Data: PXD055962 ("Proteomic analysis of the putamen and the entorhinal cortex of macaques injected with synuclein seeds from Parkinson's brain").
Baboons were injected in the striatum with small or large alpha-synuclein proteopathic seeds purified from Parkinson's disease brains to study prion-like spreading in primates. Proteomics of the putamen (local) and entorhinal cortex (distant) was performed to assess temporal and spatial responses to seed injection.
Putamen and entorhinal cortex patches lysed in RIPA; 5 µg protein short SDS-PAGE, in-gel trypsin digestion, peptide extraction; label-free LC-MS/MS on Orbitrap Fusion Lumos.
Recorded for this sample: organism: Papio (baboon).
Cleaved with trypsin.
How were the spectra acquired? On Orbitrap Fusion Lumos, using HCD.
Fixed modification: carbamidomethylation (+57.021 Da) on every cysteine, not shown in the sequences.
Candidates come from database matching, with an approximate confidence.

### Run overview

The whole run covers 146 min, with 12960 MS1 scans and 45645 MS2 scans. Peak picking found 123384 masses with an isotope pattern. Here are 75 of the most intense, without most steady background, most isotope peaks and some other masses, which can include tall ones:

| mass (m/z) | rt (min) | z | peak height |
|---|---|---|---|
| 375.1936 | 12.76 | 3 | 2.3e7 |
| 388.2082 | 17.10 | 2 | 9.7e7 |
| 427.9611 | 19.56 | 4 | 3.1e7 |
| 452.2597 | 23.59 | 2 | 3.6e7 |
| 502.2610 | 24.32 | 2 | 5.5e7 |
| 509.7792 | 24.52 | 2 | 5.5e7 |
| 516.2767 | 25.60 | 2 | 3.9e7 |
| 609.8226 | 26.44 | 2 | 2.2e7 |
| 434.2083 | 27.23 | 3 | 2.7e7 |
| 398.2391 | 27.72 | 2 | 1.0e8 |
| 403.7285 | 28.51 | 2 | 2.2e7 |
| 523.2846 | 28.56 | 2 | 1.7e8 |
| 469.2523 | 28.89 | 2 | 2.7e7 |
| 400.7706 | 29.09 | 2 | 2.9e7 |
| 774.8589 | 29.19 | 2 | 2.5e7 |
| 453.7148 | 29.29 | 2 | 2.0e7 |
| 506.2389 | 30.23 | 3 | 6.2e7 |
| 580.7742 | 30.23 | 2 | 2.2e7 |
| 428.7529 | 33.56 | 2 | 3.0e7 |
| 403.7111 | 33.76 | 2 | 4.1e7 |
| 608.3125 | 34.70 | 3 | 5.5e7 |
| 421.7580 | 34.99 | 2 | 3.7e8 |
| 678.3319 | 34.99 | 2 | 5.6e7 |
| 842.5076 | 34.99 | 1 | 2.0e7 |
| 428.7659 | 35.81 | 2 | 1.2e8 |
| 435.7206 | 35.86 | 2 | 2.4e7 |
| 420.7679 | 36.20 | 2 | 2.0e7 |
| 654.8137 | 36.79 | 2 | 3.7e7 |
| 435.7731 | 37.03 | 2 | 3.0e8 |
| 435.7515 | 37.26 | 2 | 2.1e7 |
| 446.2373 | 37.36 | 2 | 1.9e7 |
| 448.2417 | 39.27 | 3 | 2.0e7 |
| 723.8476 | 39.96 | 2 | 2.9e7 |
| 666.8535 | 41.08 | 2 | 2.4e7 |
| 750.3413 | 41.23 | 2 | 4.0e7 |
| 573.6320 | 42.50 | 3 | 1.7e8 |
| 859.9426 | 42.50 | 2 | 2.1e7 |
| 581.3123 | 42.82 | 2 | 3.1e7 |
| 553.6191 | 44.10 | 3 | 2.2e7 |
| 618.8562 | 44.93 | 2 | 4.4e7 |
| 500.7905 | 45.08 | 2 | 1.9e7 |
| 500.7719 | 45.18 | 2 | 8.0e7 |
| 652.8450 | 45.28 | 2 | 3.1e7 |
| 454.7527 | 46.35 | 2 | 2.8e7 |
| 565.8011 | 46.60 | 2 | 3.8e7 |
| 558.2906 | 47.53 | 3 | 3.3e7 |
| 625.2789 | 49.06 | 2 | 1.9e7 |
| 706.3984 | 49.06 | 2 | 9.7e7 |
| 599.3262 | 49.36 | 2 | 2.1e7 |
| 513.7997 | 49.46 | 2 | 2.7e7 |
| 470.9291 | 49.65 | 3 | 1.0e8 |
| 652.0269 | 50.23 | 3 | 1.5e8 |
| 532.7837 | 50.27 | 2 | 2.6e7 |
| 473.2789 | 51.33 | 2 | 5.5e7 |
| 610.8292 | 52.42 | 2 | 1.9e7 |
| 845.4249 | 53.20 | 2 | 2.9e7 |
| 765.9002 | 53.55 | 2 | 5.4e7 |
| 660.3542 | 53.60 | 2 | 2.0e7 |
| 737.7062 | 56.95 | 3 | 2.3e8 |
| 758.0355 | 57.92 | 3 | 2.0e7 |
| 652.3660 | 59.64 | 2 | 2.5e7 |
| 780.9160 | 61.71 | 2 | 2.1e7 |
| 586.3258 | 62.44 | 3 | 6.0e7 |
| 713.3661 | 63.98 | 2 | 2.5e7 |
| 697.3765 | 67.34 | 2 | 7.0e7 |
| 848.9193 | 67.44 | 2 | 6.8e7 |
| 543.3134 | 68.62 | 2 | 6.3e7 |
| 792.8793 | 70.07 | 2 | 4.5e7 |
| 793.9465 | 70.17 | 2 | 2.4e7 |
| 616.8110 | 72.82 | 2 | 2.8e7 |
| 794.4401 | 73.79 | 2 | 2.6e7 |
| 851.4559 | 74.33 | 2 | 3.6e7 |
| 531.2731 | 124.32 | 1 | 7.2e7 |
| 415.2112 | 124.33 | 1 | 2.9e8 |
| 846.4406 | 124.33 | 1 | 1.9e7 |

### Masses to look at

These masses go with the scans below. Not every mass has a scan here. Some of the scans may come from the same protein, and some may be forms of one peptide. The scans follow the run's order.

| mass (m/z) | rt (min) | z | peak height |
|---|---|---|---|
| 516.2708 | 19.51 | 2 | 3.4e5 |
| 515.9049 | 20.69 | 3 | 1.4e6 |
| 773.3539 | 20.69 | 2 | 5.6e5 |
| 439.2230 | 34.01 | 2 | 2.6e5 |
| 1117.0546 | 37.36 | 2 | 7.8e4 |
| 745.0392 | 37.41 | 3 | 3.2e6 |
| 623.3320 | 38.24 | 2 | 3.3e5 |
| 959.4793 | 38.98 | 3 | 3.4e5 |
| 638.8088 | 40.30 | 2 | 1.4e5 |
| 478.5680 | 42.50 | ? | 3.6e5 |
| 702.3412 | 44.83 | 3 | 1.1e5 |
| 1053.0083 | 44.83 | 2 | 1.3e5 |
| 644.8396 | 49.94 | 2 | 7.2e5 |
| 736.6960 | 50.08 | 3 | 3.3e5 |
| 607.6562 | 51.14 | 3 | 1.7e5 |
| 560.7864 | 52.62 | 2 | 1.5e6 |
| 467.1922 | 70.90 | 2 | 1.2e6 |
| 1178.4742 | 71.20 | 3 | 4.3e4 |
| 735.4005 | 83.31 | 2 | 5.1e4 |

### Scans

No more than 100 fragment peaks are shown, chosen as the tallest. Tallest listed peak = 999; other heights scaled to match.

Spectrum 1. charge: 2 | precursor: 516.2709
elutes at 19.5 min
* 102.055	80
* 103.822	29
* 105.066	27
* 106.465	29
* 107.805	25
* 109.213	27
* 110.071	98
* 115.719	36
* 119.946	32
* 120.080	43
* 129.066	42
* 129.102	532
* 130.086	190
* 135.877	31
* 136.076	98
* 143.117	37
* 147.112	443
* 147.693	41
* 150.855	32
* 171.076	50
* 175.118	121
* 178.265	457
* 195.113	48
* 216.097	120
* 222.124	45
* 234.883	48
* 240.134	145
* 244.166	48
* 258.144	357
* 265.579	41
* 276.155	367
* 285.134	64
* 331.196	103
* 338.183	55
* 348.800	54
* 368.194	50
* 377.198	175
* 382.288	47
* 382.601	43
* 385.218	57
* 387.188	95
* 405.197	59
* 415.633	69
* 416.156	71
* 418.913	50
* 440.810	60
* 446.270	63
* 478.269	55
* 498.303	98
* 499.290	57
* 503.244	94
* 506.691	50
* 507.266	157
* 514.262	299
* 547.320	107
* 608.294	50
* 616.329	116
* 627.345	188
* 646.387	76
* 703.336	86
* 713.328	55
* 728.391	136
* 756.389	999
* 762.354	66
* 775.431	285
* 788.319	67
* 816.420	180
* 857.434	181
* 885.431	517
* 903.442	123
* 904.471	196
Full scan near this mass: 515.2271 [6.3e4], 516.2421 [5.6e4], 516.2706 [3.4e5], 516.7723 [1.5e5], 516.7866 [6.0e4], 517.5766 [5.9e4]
Possible sequences:
1) KEQLQEEK, high
2) LRDEIEEK, very low
Assignments (best match):
mz,ion
102.055,immonium E
129.102,y1-H2O
130.086,y1-NH3
147.112,y1
240.134,b2-H2O
258.144,b2
276.155,y2
368.194,b3-H2O
387.188,y3-H2O
405.197,y3
499.290,b4
507.266,p-H2O^2+
627.345,b5
728.391,a6
756.389,b6
857.434,a7
885.431,b7
903.442,y7

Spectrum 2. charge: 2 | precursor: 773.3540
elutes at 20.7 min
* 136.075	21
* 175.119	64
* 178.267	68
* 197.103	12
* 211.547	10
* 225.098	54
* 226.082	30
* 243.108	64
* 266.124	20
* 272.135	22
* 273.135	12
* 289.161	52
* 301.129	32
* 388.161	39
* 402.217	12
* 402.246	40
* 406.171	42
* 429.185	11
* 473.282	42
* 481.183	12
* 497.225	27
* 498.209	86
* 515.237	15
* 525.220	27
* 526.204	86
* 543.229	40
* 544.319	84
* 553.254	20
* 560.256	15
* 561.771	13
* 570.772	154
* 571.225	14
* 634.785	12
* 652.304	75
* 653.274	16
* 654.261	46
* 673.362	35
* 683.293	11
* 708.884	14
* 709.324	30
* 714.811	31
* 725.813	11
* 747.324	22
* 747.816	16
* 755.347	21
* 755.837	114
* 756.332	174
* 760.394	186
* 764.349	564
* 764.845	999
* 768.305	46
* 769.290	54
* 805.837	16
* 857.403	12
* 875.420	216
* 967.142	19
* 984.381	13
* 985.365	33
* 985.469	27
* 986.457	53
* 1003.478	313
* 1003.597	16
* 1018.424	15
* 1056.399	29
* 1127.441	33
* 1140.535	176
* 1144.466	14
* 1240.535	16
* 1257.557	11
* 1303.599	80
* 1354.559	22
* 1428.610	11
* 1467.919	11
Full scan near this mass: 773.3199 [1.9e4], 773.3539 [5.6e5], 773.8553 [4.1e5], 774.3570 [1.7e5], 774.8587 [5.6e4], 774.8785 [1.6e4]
Possible sequences:
1) QNYHQDSEAAINR, very high
Assignments:
mz,ion
136.075,immonium Y
175.119,y1
225.098,b2-H2O
226.082,b2-NH3
243.108,b2
266.124,internal-HQ
272.135,y2-NH3
273.135,internal-YH-CO
289.161,y2
301.129,internal-YH
388.161,b3-H2O
402.246,y3
406.171,b3
429.185,internal-YHQ
473.282,y4
515.237,a4
525.220,b4-H2O
526.204,b4-NH3
543.229,b4
544.319,y5
561.771,y10-H2O^2+
570.772,y10^2+
652.304,y11^2+
653.274,b5-H2O
654.261,b5-NH3
673.362,y6
709.324,y12^2+
760.394,y7
764.349,p-H2O^2+
764.845,p-NH3^2+
768.305,b6-H2O
769.290,b6-NH3
857.403,y8-H2O
875.420,y8
984.381,b8-H2O
985.365,b8-NH3
985.469,y9-H2O
986.457,y9-NH3
1003.478,y9
1056.399,b9-NH3
1127.441,b10-NH3
1140.535,y10
1144.466,b10
1257.557,b11
1303.599,y11
1354.559,b12-NH3

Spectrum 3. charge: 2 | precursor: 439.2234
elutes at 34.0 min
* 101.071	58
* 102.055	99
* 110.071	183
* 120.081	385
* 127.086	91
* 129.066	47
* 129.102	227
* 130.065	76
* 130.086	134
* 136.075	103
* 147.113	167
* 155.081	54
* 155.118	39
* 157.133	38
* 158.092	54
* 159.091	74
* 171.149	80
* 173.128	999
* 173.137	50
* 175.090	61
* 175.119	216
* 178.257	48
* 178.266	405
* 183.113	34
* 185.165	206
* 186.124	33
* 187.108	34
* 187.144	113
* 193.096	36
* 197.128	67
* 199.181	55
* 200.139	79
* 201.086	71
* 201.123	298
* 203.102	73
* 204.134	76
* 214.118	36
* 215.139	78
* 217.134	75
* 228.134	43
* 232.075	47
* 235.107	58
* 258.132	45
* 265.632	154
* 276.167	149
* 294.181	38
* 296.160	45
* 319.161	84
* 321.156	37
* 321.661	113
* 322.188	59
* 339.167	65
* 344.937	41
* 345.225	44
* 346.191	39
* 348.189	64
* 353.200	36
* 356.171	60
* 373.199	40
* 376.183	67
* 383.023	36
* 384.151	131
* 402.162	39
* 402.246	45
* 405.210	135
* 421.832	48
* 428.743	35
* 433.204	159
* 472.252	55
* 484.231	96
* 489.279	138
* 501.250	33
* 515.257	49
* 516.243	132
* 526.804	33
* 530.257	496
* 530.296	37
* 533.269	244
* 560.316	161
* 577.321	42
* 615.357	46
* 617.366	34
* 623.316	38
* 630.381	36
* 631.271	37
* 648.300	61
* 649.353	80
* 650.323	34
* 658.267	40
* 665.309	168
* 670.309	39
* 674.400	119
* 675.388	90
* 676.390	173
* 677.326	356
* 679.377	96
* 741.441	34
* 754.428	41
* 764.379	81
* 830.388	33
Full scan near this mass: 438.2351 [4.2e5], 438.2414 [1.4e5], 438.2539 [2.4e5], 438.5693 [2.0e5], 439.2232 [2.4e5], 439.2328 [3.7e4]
Possible sequences:
1) SIFPGGGDK, very high
Assignments:
mz,ion
120.081,immonium F
129.102,y1-H2O
130.086,y1-NH3
147.113,y1
173.128,a2
183.113,b2-H2O
201.123,b2
265.632,y6^2+
319.161,y3
339.167,y7^2+
348.189,b3
376.183,y4
384.151,internal-PGGGD
433.204,y5
530.257,y6
677.326,y7

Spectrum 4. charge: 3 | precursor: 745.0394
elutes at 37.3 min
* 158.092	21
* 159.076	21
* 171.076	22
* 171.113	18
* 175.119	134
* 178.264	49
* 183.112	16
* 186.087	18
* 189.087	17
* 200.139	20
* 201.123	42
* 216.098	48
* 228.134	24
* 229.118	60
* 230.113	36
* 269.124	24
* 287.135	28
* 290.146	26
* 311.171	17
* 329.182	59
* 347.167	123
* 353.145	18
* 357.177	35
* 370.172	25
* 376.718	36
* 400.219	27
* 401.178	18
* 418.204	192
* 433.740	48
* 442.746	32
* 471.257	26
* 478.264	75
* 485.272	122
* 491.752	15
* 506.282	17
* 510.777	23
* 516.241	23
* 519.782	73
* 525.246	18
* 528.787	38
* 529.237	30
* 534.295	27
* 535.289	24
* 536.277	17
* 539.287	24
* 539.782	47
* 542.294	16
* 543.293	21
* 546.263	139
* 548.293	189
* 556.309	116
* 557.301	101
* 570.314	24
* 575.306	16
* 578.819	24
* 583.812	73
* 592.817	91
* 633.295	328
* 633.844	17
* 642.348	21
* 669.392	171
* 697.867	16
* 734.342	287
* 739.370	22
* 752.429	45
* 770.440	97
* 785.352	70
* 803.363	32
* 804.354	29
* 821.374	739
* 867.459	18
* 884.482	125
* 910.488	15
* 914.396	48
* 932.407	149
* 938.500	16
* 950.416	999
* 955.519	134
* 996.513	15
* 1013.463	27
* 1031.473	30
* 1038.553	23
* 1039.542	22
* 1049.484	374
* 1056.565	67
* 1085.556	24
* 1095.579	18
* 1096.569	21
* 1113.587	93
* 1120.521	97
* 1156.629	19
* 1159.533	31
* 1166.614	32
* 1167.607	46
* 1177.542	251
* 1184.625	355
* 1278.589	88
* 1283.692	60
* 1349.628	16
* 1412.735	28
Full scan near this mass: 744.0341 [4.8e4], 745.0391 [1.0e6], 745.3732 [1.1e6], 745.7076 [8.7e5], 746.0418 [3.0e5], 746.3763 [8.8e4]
Possible sequences:
1) KAEGVALTNATGAVESTSQAGDR, very high
Assignments:
mz,ion
158.092,y1-NH3
159.076,internal-TG
171.076,internal-ST-H2O
171.113,internal-VA
175.119,y1
183.112,b2-NH3
186.087,internal-NA
189.087,internal-ST
200.139,b2
201.123,internal-VE-CO
216.098,internal-TN
228.134,internal-GVA
229.118,internal-VE
230.113,internal-ATG
269.124,internal-TNA-H2O
287.135,internal-TNA
290.146,y2
311.171,b3-H2O
329.182,b3
347.167,y3
357.177,internal-AEGV
376.718,b8-H2O^2+
400.219,internal-ALTN
401.178,y4-NH3
418.204,y4
433.740,b9-H2O^2+
442.746,b9^2+
478.264,b10^2+
485.272,b5
516.241,y10-H2O^2+
519.782,b11-H2O^2+
525.246,y10^2+
528.787,b11^2+
529.237,y5-NH3
539.287,b6-NH3
546.263,y5
548.293,b12-H2O^2+
556.309,b6
557.301,b12^2+
583.812,b13-H2O^2+
592.817,b13^2+
633.295,y6
642.348,b14^2+
669.392,b7
697.867,b15-H2O^2+
734.342,y7
739.370,p-NH3^3+
752.429,b8-H2O
770.440,b8
803.363,y8-H2O
804.354,y8-NH3
821.374,y8
867.459,b9-NH3
884.482,b9
932.407,y9-H2O
938.500,b10-NH3
950.416,y9
955.519,b10
1031.473,y10-H2O
1038.553,b11-H2O
1039.542,b11-NH3
1049.484,y10
1056.565,b11
1095.579,b12-H2O
1096.569,b12-NH3
1113.587,b12
1120.521,y11
1156.629,a13
1159.533,y12-H2O
1166.614,b13-H2O
1167.607,b13-NH3
1177.542,y12
1184.625,b13
1278.589,y13
1283.692,b14
1349.628,y14
1412.735,b15

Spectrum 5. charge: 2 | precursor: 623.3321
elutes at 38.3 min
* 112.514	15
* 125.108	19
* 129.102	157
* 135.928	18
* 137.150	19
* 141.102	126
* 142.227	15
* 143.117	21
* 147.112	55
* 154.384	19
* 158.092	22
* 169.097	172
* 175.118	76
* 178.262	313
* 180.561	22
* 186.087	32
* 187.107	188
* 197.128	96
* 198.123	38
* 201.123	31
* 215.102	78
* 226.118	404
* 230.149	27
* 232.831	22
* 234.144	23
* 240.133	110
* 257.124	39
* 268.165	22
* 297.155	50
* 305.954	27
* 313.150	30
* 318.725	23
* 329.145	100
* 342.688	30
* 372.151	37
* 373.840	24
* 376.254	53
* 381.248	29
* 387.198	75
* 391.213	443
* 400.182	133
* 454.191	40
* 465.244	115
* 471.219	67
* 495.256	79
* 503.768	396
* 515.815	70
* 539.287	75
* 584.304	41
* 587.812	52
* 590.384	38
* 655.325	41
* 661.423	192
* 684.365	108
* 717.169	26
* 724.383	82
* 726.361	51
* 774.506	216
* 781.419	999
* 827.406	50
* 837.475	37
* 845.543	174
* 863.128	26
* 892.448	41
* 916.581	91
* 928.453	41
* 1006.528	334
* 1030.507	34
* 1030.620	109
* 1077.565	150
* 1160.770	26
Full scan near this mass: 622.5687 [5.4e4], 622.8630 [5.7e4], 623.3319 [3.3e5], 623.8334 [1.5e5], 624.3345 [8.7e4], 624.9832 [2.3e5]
Possible sequences:
1) APAPQPPSIPDR, very high
Assignments:
mz,ion
141.102,a2
158.092,y1-NH3
169.097,b2
175.118,y1
198.123,internal-PQ-CO
201.123,internal-SI
226.118,internal-PQ
240.133,b3
297.155,internal-APQ
342.688,y6^2+
387.198,y3
391.213,y7^2+
465.244,b5
495.256,y9-NH3^2+
503.768,y9^2+
539.287,y10^2+
587.812,y11^2+
684.365,y6
781.419,y7
892.448,y8-NH3
1006.528,y9
1077.565,y10

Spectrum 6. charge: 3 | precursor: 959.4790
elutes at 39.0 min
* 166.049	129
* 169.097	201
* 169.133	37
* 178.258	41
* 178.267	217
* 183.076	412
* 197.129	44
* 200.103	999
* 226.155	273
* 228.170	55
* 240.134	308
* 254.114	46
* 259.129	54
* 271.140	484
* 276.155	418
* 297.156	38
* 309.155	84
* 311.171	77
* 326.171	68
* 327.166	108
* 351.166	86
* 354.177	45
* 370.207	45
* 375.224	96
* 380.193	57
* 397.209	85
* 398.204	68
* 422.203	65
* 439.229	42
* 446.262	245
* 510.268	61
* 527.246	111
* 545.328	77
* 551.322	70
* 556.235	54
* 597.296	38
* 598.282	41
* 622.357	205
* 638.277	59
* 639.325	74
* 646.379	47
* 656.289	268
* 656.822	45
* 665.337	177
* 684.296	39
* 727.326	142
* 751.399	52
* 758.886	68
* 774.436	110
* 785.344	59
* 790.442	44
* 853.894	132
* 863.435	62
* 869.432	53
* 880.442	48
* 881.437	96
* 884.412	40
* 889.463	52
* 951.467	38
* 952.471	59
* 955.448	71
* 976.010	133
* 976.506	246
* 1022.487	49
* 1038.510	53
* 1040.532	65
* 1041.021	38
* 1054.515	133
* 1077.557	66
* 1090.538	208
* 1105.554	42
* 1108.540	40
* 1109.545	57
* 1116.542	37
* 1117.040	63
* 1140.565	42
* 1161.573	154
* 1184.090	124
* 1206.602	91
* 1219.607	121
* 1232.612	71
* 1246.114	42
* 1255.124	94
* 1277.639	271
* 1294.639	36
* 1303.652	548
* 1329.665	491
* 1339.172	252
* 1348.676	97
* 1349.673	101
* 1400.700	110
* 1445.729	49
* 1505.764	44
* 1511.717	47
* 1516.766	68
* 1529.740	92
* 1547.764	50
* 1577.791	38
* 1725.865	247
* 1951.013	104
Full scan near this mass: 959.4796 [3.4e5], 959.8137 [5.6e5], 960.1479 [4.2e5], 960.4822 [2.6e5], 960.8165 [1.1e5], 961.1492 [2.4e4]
Possible sequences:
1) AQAPAASAEEPKPVEAPAANSDQTVAVKE, very high
Assignments:
mz,ion
169.097,internal-AP
169.133,internal-PV-CO
183.076,b2-NH3
197.129,internal-PV
200.103,b2
226.155,internal-PK
228.170,internal-VK
240.134,internal-APA
254.114,b3-NH3
259.129,y2-NH3
271.140,b3
276.155,y2
297.156,internal-QAP
311.171,internal-APAA
326.171,internal-PVE
327.166,internal-PAAS
351.166,b4-NH3
354.177,internal-PAAN
375.224,y3
397.209,internal-PVEA
398.204,internal-PAASA
422.203,b5-NH3
439.229,b5
446.262,y4
510.268,b6
527.246,internal-PAASAE
545.328,y5
551.322,internal-PKPVE
556.235,internal-PAANSD
597.296,b7
622.357,internal-PKPVEA
646.379,y6
656.822,y13-NH3^2+
665.337,y13^2+
774.436,y7
863.435,y17^2+
869.432,y26^3+
889.463,y8
976.010,y19^2+
976.506,y19^2+ M+1
1040.532,y20^2+
1090.538,y10
1140.565,y22^2+
1161.573,y11
1184.090,y23^2+
1219.607,y24^2+
1232.612,y12
1246.114,y25-H2O^2+
1255.124,y25^2+
1294.639,y26-H2O^2+
1303.652,y26^2+
1329.665,y13
1339.172,y27^2+
1400.700,y14
1529.740,y15
1547.764,b16
1725.865,y17
1951.013,y19

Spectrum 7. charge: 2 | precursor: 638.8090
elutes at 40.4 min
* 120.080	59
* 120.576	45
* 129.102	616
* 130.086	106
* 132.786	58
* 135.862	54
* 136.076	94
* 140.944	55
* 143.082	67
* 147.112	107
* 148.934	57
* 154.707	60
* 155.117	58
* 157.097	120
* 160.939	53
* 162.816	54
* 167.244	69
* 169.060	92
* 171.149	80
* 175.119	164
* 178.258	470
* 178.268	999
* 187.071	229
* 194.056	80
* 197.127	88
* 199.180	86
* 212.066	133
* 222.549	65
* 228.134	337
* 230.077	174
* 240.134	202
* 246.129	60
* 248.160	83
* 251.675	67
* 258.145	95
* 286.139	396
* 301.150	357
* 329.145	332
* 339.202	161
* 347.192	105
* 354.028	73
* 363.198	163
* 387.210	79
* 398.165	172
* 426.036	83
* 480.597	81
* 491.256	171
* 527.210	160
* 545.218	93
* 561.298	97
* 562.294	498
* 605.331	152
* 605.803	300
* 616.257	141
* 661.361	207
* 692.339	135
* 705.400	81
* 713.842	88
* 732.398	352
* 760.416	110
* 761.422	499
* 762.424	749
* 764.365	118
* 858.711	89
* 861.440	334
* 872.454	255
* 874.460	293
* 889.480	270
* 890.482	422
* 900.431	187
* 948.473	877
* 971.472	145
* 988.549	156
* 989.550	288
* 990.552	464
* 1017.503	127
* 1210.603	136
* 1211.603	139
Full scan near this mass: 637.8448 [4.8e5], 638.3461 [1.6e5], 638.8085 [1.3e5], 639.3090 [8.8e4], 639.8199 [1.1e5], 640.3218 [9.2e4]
Possible sequences:
1) (fo)-SNVSEAVAQSTR, high
Assignments:
mz,ion
175.119,y1
212.066,b2-H2O
230.077,b2
301.150,a3
329.145,b3
363.198,y3
398.165,b4-H2O
491.256,y4
527.210,b5-H2O
545.218,b5
562.294,y5
616.257,b6
661.361,y6
732.398,y7
861.440,y8
948.473,y9

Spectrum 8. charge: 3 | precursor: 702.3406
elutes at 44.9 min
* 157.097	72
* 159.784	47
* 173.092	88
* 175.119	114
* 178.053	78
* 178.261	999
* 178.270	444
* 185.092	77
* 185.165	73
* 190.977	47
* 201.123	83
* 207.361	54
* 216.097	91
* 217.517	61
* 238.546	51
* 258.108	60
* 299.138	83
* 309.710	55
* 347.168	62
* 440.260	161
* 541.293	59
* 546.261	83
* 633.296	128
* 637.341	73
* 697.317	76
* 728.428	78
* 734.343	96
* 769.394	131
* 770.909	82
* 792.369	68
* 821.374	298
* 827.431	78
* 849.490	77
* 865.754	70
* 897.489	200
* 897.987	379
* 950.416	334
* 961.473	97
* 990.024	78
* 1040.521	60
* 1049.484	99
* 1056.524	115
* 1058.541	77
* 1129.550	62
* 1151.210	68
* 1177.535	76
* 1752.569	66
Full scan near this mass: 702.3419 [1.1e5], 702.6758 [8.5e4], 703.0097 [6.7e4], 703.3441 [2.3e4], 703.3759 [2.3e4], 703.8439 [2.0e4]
Against scan 4, this peptide measures about 128.10 Da lighter. Shared peaks include scan 4's y3, y5, y6, y7, y8, y9, y10 and y12. Moved by the same mass: that scan's b7 to 541.293 (b6 here), b10 to 827.431 (b9 here), b13 to 1056.524 (b12 here).
Possible sequences:
1) AEGVALTNATGAVESTSQAGDR, very high
Assignments:
mz,ion
173.092,a2
175.119,y1
258.108,b3
347.168,y3
541.293,b6
546.261,y5
633.296,y6
734.343,y7
821.374,y8
827.431,b9
950.416,y9
1049.484,y10
1056.524,b12
1177.535,y12

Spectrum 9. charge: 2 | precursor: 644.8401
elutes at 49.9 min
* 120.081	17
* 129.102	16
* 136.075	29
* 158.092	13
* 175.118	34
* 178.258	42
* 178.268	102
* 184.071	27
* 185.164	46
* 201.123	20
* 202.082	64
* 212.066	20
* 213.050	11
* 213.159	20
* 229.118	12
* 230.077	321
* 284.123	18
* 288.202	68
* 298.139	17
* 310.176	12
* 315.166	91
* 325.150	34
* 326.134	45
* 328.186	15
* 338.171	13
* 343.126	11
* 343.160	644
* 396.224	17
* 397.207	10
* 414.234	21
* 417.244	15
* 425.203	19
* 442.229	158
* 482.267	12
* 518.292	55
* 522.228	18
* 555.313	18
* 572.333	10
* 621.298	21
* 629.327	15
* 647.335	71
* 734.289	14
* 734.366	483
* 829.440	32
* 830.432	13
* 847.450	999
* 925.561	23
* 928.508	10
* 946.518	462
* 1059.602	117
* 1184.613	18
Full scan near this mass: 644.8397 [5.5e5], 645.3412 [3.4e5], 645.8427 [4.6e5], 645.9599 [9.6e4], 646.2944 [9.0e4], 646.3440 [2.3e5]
Possible sequences:
1) NDLVISETELR, very high
Assignments:
mz,ion
158.092,y1-NH3
175.118,y1
185.164,internal-LV-CO
201.123,internal-IS
202.082,a2
212.066,b2-H2O
213.050,b2-NH3
213.159,internal-LV
229.118,internal-DL
230.077,b2
288.202,y2
315.166,a3
325.150,b3-H2O
326.134,b3-NH3
328.186,internal-DLV
343.160,b3
414.234,a4
417.244,y3
425.203,b4-NH3
442.229,b4
518.292,y4
555.313,b5
629.327,y5-H2O
647.335,y5
734.366,y6
829.440,y7-H2O
847.450,y7
928.508,y8-H2O
946.518,y8
1059.602,y9

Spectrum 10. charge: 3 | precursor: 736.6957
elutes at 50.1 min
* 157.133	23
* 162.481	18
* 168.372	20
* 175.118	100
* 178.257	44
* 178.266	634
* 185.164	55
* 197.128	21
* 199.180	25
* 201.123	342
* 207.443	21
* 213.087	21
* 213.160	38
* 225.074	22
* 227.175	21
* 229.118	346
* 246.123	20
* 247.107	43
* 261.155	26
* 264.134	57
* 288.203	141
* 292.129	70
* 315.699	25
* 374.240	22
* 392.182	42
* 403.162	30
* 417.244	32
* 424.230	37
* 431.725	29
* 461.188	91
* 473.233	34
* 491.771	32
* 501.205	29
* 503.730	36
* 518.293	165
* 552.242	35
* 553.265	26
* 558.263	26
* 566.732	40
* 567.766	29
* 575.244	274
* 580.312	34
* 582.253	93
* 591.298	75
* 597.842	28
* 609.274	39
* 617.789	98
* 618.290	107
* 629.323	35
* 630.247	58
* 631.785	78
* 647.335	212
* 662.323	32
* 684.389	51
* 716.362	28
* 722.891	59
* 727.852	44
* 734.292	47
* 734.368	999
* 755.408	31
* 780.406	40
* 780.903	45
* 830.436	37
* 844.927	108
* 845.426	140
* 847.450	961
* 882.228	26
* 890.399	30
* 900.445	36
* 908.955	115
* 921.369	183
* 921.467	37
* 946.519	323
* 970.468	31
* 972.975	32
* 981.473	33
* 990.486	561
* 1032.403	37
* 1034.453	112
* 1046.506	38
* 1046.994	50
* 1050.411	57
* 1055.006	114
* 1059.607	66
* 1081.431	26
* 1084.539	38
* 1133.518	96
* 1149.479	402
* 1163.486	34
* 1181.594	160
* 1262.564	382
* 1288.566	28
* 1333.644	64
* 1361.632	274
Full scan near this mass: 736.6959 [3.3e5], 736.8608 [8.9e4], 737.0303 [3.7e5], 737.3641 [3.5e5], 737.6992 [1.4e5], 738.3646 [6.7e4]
Relative to scan 9, the neutral mass is about 919.40 Da heavier. Recurring here: scan 9's y2, y3, y4, y5, y6, y7, y8 and y9. Shifted by that mass: that scan's b2 to 1149.479 (b9 here), b3 to 1262.564 (b10 here), b4 to 1361.632 (b11 here).
Possible sequences:
1) VEYQEDRNDLVISETELR, very high
Assignments:
mz,ion
175.118,y1
185.164,internal-LV-CO
201.123,a2
213.160,internal-LV
229.118,b2
288.203,y2
392.182,b3
417.244,y3
424.230,y7^2+
501.205,internal-DRND
518.293,y4
566.732,b9-NH3^2+
575.244,b9^2+
629.323,y5-H2O
631.785,b10^2+
647.335,y5
716.362,y6-H2O
722.891,y12^2+
734.368,y6
780.406,y13^2+
780.903,y13^2+ M+1
844.927,y14^2+
845.426,y14^2+ M+1
847.450,y7
900.445,y15-NH3^2+
908.955,y15^2+
946.519,y8
981.473,y16-H2O^2+
990.486,y16^2+
1034.453,b8
1055.006,y17^2+
1059.607,y9
1149.479,b9
1262.564,b10
1333.644,a11
1361.632,b11
Looks chimeric with: QYPYNNLYLER (2+, m/z 736.86): b2 292.129, b4 552.242, y4 580.312, y8 1084.539, y9 1181.594

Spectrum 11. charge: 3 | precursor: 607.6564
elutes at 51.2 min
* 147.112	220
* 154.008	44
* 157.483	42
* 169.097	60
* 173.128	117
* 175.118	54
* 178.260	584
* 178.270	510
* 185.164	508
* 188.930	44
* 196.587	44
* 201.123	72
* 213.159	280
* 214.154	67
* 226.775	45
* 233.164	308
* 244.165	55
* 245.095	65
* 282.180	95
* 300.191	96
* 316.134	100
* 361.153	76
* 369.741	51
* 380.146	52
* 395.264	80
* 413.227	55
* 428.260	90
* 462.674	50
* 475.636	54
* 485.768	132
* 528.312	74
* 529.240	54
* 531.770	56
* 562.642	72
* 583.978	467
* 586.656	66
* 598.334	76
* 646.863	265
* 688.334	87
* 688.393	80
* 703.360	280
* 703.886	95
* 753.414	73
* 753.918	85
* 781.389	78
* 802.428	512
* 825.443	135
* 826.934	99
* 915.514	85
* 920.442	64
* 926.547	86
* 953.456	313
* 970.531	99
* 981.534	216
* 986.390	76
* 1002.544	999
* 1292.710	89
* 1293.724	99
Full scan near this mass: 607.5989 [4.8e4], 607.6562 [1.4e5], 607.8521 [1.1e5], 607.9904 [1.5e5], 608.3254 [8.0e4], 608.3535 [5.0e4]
Possible sequences:
1) APM(ox)VNPTLGVHEADLLK, very high
Assignments:
mz,ion
147.112,y1
169.097,b2
316.134,b3
413.227,y7^2+
529.240,b5
583.978,y16^3+
598.334,y11^2+
646.863,y12^2+
688.393,y6
703.886,y13^2+
753.414,y14^2+
753.918,y14^2+ M+1
781.389,b15^2+
825.443,y7
826.934,y15^2+
981.534,y9
1292.710,y12

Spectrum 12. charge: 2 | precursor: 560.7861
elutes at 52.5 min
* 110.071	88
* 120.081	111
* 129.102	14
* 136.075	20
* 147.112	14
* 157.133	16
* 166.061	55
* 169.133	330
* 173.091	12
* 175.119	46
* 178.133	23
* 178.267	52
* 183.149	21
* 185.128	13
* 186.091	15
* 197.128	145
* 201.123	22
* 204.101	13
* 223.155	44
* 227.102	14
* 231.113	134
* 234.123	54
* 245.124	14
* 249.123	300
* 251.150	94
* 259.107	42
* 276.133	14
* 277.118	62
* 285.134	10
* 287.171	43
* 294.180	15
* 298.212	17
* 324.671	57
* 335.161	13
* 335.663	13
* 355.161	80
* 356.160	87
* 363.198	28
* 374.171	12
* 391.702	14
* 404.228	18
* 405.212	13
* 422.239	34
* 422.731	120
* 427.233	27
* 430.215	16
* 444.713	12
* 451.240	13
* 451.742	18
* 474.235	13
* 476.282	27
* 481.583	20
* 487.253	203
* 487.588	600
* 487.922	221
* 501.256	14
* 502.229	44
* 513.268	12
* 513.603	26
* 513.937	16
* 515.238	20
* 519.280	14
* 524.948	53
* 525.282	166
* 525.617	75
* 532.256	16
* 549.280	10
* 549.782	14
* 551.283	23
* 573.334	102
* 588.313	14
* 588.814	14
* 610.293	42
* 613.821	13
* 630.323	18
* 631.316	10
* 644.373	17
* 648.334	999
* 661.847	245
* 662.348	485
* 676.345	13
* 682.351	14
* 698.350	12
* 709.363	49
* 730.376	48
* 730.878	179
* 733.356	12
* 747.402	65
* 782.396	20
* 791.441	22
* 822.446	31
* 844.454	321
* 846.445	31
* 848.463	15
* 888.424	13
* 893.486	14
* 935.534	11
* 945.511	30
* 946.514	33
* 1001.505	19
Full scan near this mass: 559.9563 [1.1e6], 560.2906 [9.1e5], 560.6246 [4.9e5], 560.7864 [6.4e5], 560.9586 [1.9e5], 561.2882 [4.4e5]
Possible sequences:
1) EFPVPEQFK, very high
Assignments:
mz,ion
120.081,immonium F
129.102,y1-H2O
147.112,y1
249.123,a2
259.107,b2-H2O
277.118,b2
294.180,y2
324.671,y5^2+
355.161,internal-PEQ
356.160,b3-H2O
374.171,b3
404.228,y3-H2O
405.212,y3-NH3
422.239,y3
422.731,y7^2+
502.229,internal-PEQF
551.283,y4
630.323,y5-H2O
648.334,y5
698.350,internal-PVPEQF
730.376,y6-NH3
747.402,y6
844.454,y7

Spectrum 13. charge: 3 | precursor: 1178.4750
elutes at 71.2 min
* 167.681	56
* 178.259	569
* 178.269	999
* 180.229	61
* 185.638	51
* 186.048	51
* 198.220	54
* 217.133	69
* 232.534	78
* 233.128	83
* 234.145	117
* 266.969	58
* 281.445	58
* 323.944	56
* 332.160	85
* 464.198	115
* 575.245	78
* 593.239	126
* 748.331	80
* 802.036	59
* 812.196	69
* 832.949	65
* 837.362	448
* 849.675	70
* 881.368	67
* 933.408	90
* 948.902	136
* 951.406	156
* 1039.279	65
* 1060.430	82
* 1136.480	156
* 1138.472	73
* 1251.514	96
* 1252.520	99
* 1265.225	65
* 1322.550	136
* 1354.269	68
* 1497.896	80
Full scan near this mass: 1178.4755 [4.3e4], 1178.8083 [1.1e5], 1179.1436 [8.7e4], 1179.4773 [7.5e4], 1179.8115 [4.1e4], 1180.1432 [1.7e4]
Possible sequences:
1) GQPYATEWSDDESGNPFGGSEAN(deam)GGANPFEDDSK, high
Assignments:
mz,ion
234.145,y2
332.160,internal-PYA
464.198,y4
575.245,internal-PFGGSE
593.239,y5
748.331,internal-PYATEW
837.362,y7
933.408,b8
948.902,y19^2+
951.406,y8
1136.480,y11
1251.514,y12
1252.520,y12 M+1
1322.550,y13

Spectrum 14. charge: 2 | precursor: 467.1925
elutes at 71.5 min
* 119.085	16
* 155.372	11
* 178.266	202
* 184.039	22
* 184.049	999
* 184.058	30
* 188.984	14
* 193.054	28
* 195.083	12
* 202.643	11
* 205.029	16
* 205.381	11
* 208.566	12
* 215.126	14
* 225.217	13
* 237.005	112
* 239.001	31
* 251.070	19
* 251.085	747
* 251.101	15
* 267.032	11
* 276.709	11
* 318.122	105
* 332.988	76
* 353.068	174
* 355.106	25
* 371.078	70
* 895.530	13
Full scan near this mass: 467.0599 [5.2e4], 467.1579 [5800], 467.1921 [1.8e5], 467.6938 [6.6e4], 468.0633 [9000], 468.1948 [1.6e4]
Possible sequences:
1) SYETM(ox)MR, very low
2) SYETMM(ox)R, very low
Assignments (best match):
mz,ion
251.101,b2

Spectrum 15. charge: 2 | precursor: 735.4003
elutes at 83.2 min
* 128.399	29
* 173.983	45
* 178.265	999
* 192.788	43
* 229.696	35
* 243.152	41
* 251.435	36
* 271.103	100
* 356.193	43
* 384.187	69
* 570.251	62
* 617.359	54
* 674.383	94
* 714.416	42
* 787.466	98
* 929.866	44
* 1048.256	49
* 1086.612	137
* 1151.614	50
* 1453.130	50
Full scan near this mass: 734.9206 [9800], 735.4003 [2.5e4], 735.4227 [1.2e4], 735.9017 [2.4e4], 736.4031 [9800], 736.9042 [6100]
Possible sequences:
1) (fo)-QNLGELIGTLNAAK, low
Assignments:
mz,ion
271.103,b2
356.193,a3
384.187,b3
570.251,b5
617.359,y6
674.383,y7
787.466,y8
1086.612,y11

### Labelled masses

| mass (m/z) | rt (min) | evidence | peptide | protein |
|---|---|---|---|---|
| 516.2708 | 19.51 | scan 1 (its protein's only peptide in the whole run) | KEQLQEEK | CALCOCO1 (rests on one peptide) |
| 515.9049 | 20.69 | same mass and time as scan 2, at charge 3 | QNYHQDSEAAINR | FTH1 |
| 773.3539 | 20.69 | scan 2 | QNYHQDSEAAINR | FTH1 |
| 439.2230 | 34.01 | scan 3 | SIFPGGGDK | PAK3 |
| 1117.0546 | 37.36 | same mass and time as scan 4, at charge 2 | KAEGVALTNATGAVESTSQAGDR | PACSIN1 |
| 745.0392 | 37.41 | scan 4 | KAEGVALTNATGAVESTSQAGDR | PACSIN1 |
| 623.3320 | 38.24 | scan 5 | APAPQPPSIPDR | SYNPO |
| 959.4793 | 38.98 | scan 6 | AQAPAASAEEPKPVEAPAANSDQTVAVKE | BASP1 |
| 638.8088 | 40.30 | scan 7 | (fo)-SNVSEAVAQSTR | Triosephosphate isomerase (A0A096NGJ9) |
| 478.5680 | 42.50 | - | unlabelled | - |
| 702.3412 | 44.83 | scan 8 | AEGVALTNATGAVESTSQAGDR | PACSIN1 |
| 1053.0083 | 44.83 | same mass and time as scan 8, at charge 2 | AEGVALTNATGAVESTSQAGDR | PACSIN1 |
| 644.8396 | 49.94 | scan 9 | NDLVISETELR | CAP2 |
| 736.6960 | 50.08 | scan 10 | VEYQEDRNDLVISETELR | CAP2 |
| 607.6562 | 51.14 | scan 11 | APM(ox)VNPTLGVHEADLLK | NNT |
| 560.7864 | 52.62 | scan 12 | EFPVPEQFK | CAP2 |
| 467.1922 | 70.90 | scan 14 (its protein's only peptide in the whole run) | SYETM(ox)MR (only a guess) | REEP2, if the peptide is right (rests on one peptide) |
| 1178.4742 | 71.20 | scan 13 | GQPYATEWSDDESGNPFGGSEAN(deam)GGANPFEDDSK | PACSIN1 |
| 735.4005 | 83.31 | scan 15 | (fo)-QNLGELIGTLNAAK (only a guess) | Triosephosphate isomerase (A0A096NGJ9), if the peptide is right |

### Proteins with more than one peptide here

- Scans 4, 8 and 13: 3 peptides of Protein kinase C and casein kinase substrate in neurons protein 1 (PACSIN1, A0A096NHL6, Papio anubis). These scans cover residues 322-344 and 353-386 of its 444 residues.
- Scans 9, 10 and 12: 3 peptides of Adenylyl cyclase-associated protein (CAP2, A0A096NL41, Papio anubis). These scans cover residues 334-351 and 452-460 of its 477 residues.